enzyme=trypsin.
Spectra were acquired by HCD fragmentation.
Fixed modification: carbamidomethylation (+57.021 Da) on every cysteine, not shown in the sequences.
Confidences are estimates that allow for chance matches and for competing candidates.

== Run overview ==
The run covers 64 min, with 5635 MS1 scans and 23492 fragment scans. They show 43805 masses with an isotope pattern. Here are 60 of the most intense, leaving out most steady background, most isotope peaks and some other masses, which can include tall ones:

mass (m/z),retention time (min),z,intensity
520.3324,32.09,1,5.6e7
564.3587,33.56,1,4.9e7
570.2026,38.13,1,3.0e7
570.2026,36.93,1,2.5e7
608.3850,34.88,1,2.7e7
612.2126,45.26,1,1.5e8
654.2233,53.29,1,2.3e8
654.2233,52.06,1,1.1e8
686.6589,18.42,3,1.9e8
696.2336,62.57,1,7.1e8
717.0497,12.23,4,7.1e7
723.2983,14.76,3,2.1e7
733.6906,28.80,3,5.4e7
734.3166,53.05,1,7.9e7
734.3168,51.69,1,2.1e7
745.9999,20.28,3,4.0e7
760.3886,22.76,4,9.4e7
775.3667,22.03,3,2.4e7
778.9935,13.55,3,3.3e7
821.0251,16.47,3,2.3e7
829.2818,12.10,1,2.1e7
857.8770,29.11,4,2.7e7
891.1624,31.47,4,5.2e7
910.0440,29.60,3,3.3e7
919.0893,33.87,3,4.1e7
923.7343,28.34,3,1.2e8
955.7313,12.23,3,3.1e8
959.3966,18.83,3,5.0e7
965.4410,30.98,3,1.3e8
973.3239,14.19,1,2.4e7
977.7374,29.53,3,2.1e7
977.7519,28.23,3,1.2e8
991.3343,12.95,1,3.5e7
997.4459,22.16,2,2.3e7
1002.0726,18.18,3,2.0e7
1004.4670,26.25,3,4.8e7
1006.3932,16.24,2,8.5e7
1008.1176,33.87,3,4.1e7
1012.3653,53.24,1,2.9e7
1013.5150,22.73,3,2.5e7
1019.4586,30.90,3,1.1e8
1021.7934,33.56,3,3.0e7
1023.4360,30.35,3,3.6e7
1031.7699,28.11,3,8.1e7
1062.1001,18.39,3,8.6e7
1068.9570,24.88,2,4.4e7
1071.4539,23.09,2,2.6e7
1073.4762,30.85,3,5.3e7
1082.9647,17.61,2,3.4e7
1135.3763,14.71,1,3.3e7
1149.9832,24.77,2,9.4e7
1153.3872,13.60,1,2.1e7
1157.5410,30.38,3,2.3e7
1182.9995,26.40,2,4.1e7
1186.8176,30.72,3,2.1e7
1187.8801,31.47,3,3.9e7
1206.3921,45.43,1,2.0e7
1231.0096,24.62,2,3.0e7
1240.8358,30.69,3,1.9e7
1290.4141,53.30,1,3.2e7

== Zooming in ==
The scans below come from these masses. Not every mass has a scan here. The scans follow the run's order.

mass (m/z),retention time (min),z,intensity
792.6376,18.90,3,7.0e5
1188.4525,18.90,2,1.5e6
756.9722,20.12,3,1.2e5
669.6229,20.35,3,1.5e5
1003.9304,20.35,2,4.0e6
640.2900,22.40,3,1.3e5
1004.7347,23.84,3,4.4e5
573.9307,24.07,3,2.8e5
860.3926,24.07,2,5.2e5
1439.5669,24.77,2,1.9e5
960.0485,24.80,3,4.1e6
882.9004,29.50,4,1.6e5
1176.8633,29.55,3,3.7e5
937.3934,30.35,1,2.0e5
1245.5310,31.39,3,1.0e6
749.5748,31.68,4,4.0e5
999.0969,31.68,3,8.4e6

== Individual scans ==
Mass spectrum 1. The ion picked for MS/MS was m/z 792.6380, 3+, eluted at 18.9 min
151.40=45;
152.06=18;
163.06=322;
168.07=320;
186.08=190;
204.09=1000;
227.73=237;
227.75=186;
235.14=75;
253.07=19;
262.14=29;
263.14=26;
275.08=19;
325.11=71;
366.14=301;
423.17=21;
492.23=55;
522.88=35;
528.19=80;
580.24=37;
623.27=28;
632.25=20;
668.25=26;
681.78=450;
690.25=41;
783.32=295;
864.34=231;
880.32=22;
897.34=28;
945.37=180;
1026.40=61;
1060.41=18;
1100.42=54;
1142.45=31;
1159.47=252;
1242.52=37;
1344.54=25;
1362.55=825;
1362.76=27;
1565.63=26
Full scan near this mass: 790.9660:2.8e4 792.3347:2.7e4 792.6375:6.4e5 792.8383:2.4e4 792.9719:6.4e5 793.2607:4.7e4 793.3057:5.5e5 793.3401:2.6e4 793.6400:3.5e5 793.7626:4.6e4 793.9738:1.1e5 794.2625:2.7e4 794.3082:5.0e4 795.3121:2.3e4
Interpreted peaks:
| m/z | ion |
|---|---|
| 168.07 | HexNAc-2H2O oxonium |
| 186.08 | HexNAc-H2O oxonium |
| 204.09 | HexNAc oxonium |
| 235.14 | a2 |
| 262.14 | y2 |
| 263.14 | b2 |
| 275.08 | int CN |
| 366.14 | HexHexNAc oxonium |
| 423.17 | b3 |
| 492.23 | y4 |
| 528.19 | Hex2HexNAc oxonium |
| 580.24 | Y0²⁺ |
| 623.27 | y5 |
| 668.25 | b5 |
| 681.78 | Y1²⁺ |
| 783.32 | Y2²⁺ |
| 864.34 | Y3²⁺ |
| 897.34 | y7 |
| 945.37 | Y4²⁺ |
| 1026.40 | Y5²⁺ |
| 1060.41 | y8 |
| 1159.47 | Y0 |
| 1362.55 | Y1 |
| 1565.63 | Y2 |
Candidate sequences:
1. VYCN[+1216.4229]MTEDK (confidence 90%)

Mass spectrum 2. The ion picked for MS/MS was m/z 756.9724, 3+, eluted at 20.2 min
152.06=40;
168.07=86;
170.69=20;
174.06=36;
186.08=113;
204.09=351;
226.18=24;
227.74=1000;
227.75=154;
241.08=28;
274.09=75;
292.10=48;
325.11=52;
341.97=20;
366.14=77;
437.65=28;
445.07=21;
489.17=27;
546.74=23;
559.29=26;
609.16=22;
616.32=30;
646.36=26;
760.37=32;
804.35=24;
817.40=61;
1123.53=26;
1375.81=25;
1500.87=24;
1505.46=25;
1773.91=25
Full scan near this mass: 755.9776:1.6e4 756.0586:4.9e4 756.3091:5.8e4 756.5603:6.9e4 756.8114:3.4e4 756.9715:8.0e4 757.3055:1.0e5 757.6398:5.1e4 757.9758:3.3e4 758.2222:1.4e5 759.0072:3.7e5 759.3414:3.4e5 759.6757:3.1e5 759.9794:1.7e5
Interpreted peaks:
| m/z | ion |
|---|---|
| 174.06 | b1 |
| 489.17 | b4 |
| 559.29 | y5 |
| 616.32 | y6 |
| 760.37 | y8 |
| 817.40 | y9 |
Candidate sequences:
1. [+42.0106]-MEEGSSGGSGGSDSNAGGSGGAQQR (confidence 90%)

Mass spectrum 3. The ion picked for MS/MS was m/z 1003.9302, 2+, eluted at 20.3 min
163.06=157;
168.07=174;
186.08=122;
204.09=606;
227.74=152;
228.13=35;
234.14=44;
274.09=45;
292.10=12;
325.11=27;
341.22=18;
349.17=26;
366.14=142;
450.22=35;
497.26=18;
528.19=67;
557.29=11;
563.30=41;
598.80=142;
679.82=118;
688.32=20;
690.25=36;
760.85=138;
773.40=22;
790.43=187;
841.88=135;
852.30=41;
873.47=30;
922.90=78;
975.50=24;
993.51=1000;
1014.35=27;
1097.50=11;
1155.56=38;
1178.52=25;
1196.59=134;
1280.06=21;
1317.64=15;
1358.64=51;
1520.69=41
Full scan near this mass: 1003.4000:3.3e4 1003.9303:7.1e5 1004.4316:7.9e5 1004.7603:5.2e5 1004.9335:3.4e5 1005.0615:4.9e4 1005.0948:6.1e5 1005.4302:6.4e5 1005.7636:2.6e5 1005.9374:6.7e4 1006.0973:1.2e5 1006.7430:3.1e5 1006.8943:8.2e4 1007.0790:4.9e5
Interpreted peaks:
| m/z | ion |
|---|---|
| 168.07 | HexNAc-2H2O oxonium |
| 186.08 | HexNAc-H2O oxonium |
| 204.09 | HexNAc oxonium |
| 228.13 | b2 |
| 234.14 | y2 |
| 341.22 | b3 |
| 349.17 | y3 |
| 366.14 | HexHexNAc oxonium |
| 450.22 | y4 |
| 497.26 | Y1²⁺ |
| 528.19 | Hex2HexNAc oxonium |
| 557.29 | b5 |
| 563.30 | y5 |
| 598.80 | Y2²⁺ |
| 679.82 | Y3²⁺ |
| 760.85 | Y4²⁺ |
| 790.43 | Y0 |
| 841.88 | Y5²⁺ |
| 993.51 | Y1 |
| 1196.59 | Y2 |
| 1358.64 | Y3 |
| 1520.69 | Y4 |
Candidate sequences:
1. LNLTDSK plus an N-glycan near 1216 Da; its composition is open (confidence 90%)

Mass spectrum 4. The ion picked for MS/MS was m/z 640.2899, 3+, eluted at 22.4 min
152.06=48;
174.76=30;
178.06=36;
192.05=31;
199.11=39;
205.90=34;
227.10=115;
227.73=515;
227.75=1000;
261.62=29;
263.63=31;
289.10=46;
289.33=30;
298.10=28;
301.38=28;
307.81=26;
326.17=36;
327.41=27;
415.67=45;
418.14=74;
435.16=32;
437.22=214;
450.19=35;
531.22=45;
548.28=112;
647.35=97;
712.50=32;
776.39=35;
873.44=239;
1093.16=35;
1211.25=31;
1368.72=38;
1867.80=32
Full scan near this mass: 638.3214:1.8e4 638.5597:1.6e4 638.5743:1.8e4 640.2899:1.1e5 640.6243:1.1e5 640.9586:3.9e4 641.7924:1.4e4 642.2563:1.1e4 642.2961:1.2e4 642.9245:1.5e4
Interpreted peaks:
| m/z | ion |
|---|---|
| 289.10 | b2 |
| 326.17 | int PEV |
| 418.14 | b3 |
| 437.22 | y8²⁺ |
| 531.22 | b4 |
| 548.28 | y5 |
| 647.35 | y6 |
| 776.39 | y7 |
| 873.44 | y8 |
Candidate sequences:
1. CQEIQNGSEPEVSASQR (confidence 90%)

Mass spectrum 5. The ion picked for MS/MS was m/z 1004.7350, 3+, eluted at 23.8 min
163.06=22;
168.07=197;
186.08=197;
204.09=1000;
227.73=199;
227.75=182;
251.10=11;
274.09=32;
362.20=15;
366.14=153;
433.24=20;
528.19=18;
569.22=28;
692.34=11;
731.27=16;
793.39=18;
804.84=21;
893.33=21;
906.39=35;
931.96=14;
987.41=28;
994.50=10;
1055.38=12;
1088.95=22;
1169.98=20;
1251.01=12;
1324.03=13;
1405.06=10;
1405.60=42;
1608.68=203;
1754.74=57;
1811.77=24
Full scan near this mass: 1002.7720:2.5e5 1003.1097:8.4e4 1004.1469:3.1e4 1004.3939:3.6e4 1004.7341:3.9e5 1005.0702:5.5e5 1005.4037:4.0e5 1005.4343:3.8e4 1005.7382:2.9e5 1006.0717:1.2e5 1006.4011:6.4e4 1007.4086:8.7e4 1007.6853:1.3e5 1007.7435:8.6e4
Interpreted peaks:
| m/z | ion |
|---|---|
| 168.07 | HexNAc-2H2O oxonium |
| 186.08 | HexNAc-H2O oxonium |
| 204.09 | HexNAc oxonium |
| 251.10 | a2 |
| 362.20 | y3 |
| 366.14 | HexHexNAc oxonium |
| 433.24 | y4 |
| 528.19 | Hex2HexNAc oxonium |
| 692.34 | y6 |
| 793.39 | y7 |
| 804.84 | Y1²⁺ |
| 906.39 | Y2²⁺ |
| 987.41 | Y3²⁺ |
| 1405.60 | Y0 |
| 1608.68 | Y1 |
| 1754.74 | Y1+Fuc |
| 1811.77 | Y2 |
Candidate sequences:
1. DYGN[+1606.5867]YTCVATNK (confidence 90%)

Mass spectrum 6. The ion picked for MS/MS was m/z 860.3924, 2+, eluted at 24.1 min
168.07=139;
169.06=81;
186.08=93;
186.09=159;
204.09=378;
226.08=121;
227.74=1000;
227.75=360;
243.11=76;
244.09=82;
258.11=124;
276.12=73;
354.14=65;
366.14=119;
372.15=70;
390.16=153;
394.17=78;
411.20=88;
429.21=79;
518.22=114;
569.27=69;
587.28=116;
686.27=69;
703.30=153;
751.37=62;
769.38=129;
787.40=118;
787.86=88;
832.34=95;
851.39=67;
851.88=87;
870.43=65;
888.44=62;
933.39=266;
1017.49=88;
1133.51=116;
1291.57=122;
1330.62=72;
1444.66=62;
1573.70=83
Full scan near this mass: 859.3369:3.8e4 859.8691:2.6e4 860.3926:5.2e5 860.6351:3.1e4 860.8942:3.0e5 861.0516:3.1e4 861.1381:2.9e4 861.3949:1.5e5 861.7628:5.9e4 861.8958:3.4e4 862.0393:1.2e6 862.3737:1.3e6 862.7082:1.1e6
Interpreted peaks:
| m/z | ion |
|---|---|
| 169.06 | b2-NH3 |
| 186.09 | b2 |
| 226.08 | b3-NH3 |
| 243.11 | b3 |
| 244.09 | int NE |
| 258.11 | y2-H2O |
| 276.12 | y2 |
| 372.15 | y3-H2O |
| 390.16 | y3 |
| 411.20 | b5-H2O |
| 429.21 | b5 |
| 518.22 | y4 |
| 569.27 | b7-H2O |
| 587.28 | b7 |
| 686.27 | y6-NH3 |
| 703.30 | y6 |
| 769.38 | b9-H2O |
| 787.40 | b9 |
| 832.34 | y7 |
| 851.39 | precursor-H2O²⁺ |
| 851.88 | precursor-NH3²⁺ |
| 870.43 | b10-H2O |
| 888.44 | b10 |
| 933.39 | y8 |
| 1017.49 | b11 |
| 1133.51 | y10 |
| 1291.57 | y12 |
| 1330.62 | b14 |
| 1444.66 | b15 |
| 1573.70 | b16 |
Candidate sequences:
1. GQGSVSASITEGQQNEQ (confidence 99%)

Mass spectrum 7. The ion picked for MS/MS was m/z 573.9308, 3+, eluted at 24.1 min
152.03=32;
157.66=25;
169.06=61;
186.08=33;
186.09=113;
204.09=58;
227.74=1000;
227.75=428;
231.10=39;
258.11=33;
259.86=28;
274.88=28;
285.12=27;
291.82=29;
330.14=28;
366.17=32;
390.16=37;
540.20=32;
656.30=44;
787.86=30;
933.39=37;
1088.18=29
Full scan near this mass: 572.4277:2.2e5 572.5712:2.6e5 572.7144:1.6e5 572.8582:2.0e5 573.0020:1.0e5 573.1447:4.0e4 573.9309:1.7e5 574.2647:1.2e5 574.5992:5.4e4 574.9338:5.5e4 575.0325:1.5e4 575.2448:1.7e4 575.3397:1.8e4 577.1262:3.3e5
The same neutral mass as scan 6, in a different charge state and at about the same time. Recurring here: scan 6's b2, y3 and y8.
Interpreted peaks:
| m/z | ion |
|---|---|
| 169.06 | b2-NH3 |
| 186.09 | b2 |
| 258.11 | y2-H2O |
| 330.14 | b4 |
| 390.16 | y3 |
| 656.30 | b8-H2O |
| 933.39 | y8 |
Candidate sequences:
1. GQGSVSASITEGQQNEQ (confidence 90%)

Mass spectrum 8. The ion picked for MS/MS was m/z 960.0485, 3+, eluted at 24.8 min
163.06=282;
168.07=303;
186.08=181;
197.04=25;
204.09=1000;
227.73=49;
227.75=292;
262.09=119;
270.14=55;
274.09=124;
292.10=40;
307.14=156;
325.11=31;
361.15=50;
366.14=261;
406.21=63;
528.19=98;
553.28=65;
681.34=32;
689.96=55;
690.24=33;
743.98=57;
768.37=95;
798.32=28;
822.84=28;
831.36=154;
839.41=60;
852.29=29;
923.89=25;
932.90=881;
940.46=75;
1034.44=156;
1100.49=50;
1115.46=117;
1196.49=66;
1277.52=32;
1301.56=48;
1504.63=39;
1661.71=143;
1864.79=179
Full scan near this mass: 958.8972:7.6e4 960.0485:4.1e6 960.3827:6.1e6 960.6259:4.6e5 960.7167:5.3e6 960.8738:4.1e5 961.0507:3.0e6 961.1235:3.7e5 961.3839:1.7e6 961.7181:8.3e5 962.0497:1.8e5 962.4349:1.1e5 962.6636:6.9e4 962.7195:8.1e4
Interpreted peaks:
| m/z | ion |
|---|---|
| 168.07 | HexNAc-2H2O oxonium |
| 186.08 | HexNAc-H2O oxonium |
| 204.09 | HexNAc oxonium |
| 262.09 | b2 |
| 307.14 | y2 |
| 361.15 | b3 |
| 366.14 | HexHexNAc oxonium |
| 406.21 | y3 |
| 528.19 | Hex2HexNAc oxonium |
| 553.28 | y4 |
| 681.34 | y5 |
| 689.96 | Y2³⁺ |
| 743.98 | Y3³⁺ |
| 768.37 | y6 |
| 831.36 | Y0²⁺ |
| 839.41 | y7 |
| 932.90 | Y1²⁺ |
| 940.46 | y8 |
| 1034.44 | Y2²⁺ |
| 1100.49 | y9 |
| 1115.46 | Y3²⁺ |
| 1196.49 | Y4²⁺ |
| 1277.52 | Y5²⁺ |
| 1301.56 | y11 |
| 1661.71 | Y0 |
| 1864.79 | Y1 |
Candidate sequences:
1. TCVSNCTASQFVCK plus an N-glycan near 1216 Da; its composition is open (confidence 90%)

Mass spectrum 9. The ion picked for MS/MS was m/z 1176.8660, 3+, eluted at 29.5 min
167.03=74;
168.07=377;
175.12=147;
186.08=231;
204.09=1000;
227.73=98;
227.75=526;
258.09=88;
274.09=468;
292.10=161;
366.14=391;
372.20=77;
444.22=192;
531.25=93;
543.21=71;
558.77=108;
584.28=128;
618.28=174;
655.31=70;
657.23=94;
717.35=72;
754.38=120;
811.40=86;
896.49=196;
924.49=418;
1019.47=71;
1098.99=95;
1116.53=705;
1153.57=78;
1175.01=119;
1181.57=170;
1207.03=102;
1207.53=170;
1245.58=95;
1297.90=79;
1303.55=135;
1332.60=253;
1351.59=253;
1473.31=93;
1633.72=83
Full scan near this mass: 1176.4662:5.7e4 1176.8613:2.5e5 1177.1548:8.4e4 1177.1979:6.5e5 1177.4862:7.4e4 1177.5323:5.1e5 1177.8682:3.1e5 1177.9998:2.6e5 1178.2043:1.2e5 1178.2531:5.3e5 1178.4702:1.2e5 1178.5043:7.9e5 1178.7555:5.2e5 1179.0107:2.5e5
Interpreted peaks:
| m/z | ion |
|---|---|
| 175.12 | y1 |
| 258.09 | int PC |
| 372.20 | b4 |
| 444.22 | y4 |
| 531.25 | y5 |
| 543.21 | int PGGSED |
| 558.77 | y12²⁺ |
| 584.28 | b6 |
| 618.28 | y6 |
| 655.31 | b7 |
| 717.35 | y7 |
| 754.38 | b8 |
| 811.40 | b9 |
| 896.49 | a10 |
| 924.49 | b10 |
| 1019.47 | y11 |
| 1098.99 | b23²⁺ |
| 1116.53 | y12 |
| 1153.57 | a12 |
| 1181.57 | b12 |
| 1207.03 | b25²⁺ |
| 1207.53 | b25²⁺ isotope |
| 1245.58 | y13 |
| 1332.60 | y14 |
| 1633.72 | y17 |
Candidate sequences:
1. SAGRPDAVGLPCPGGSEDTASDVSEPSGSAVSSPGDR (confidence 90%)

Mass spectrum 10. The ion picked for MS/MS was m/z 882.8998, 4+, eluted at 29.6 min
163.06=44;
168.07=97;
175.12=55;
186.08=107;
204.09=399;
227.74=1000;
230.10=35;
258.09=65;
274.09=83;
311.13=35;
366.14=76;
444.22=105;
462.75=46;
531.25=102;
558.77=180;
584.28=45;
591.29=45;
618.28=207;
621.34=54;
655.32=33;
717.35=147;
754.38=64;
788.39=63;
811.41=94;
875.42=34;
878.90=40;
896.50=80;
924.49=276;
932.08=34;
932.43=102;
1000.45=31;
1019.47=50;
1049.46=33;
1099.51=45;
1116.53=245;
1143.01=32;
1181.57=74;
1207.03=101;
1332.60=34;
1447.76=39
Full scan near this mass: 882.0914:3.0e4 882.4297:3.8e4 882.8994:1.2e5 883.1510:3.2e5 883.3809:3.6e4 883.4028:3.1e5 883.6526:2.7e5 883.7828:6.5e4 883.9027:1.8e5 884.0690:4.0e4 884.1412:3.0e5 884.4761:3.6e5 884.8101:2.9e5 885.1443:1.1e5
The same neutral mass as scan 9, at another charge and at about the same time. Shared peaks include that scan's y4, y5, y6, y7, y11, y12, y12²⁺ and y14.
Interpreted peaks:
| m/z | ion |
|---|---|
| 175.12 | y1 |
| 230.10 | int PC-CO |
| 258.09 | int PC |
| 444.22 | y4 |
| 462.75 | b10²⁺ |
| 531.25 | y5 |
| 558.77 | y12²⁺ |
| 584.28 | b6 |
| 591.29 | b12²⁺ |
| 618.28 | y6 |
| 655.32 | b7 |
| 717.35 | y7 |
| 754.38 | b8 |
| 788.39 | y8 |
| 811.41 | b9 |
| 875.42 | y9 |
| 896.50 | a10 |
| 924.49 | b10 |
| 1019.47 | y11 |
| 1049.46 | b22²⁺ |
| 1099.51 | y12-NH3 |
| 1116.53 | y12 |
| 1181.57 | b12 |
| 1207.03 | b25²⁺ |
| 1332.60 | y14 |
Candidate sequences:
1. SAGRPDAVGLPCPGGSEDTASDVSEPSGSAVSSPGDR (confidence 99%)

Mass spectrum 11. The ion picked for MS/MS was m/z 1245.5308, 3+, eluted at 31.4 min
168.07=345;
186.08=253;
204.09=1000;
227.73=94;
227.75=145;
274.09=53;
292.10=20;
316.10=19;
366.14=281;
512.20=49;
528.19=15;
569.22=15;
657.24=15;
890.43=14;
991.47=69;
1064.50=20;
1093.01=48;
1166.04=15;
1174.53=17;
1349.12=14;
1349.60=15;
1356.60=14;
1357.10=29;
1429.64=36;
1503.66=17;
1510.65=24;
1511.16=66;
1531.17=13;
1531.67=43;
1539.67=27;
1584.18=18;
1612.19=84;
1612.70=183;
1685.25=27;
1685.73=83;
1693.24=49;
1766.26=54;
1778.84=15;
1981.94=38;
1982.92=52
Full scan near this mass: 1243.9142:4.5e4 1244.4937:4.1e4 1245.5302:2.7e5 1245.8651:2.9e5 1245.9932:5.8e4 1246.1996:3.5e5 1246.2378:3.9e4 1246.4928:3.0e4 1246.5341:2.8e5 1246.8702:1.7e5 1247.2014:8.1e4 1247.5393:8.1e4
Interpreted peaks: no ion series assigned
Candidate sequences: no confident match

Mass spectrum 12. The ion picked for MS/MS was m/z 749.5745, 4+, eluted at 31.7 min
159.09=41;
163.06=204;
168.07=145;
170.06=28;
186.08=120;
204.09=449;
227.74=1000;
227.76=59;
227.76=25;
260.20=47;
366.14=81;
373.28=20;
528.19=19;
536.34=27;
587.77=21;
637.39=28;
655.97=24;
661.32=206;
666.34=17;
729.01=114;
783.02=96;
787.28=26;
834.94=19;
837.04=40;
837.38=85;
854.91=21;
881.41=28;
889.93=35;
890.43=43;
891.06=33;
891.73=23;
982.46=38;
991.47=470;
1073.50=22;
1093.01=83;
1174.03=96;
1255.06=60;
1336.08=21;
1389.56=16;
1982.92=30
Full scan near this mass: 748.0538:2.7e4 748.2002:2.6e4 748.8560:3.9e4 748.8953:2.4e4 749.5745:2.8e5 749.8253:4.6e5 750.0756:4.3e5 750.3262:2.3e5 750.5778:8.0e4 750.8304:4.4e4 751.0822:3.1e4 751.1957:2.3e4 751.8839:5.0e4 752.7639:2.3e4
Interpreted peaks:
| m/z | ion |
|---|---|
| 159.09 | imm(W) |
| 168.07 | HexNAc-2H2O oxonium |
| 186.08 | HexNAc-H2O oxonium |
| 204.09 | HexNAc oxonium |
| 260.20 | y2 |
| 366.14 | HexHexNAc oxonium |
| 373.28 | y3 |
| 528.19 | Hex2HexNAc oxonium |
| 536.34 | y4 |
| 637.39 | y5 |
| 661.32 | Y1³⁺ |
| 729.01 | Y2³⁺ |
| 783.02 | Y3³⁺ |
| 787.28 | b6 |
| 837.04 | Y4³⁺ |
| 837.38 | Y4³⁺ isotope |
| 889.93 | Y0²⁺ |
| 890.43 | Y0²⁺ isotope |
| 891.06 | Y5³⁺ |
| 991.47 | Y1²⁺ |
| 1093.01 | Y2²⁺ |
| 1174.03 | Y3²⁺ |
| 1255.06 | Y4²⁺ |
| 1336.08 | Y5²⁺ |
Candidate sequences:
1. WSCDHTQN[+1216.4229]ITYLLK (confidence 90%)

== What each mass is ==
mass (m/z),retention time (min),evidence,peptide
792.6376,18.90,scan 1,VYCN[+1216.4229]MTEDK
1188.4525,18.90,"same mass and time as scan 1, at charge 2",VYCN[+1216.4229]MTEDK
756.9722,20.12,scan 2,[+42.0106]-MEEGSSGGSGGSDSNAGGSGGAQQR
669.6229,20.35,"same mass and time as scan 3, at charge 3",LNLTDSK plus an N-glycan near 1216 Da; its composition is open
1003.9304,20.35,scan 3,"LNLTDSK with an N-glycan of about 1216 Da, composition not settled"
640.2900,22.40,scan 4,CQEIQNGSEPEVSASQR
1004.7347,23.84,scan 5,DYGN[+1606.5867]YTCVATNK
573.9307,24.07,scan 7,GQGSVSASITEGQQNEQ
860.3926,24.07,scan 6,GQGSVSASITEGQQNEQ
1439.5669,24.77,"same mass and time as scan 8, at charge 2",TCVSNCTASQFVCK plus an N-glycan near 1216 Da; its composition is open
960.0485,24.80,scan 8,"TCVSNCTASQFVCK with an N-glycan of about 1216 Da, composition not settled"
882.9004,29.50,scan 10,SAGRPDAVGLPCPGGSEDTASDVSEPSGSAVSSPGDR
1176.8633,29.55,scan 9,SAGRPDAVGLPCPGGSEDTASDVSEPSGSAVSSPGDR
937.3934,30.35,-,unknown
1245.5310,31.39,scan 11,unknown
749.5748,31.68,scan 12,WSCDHTQN[+1216.4229]ITYLLK
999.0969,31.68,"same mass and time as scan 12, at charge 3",WSCDHTQN[+1216.4229]ITYLLK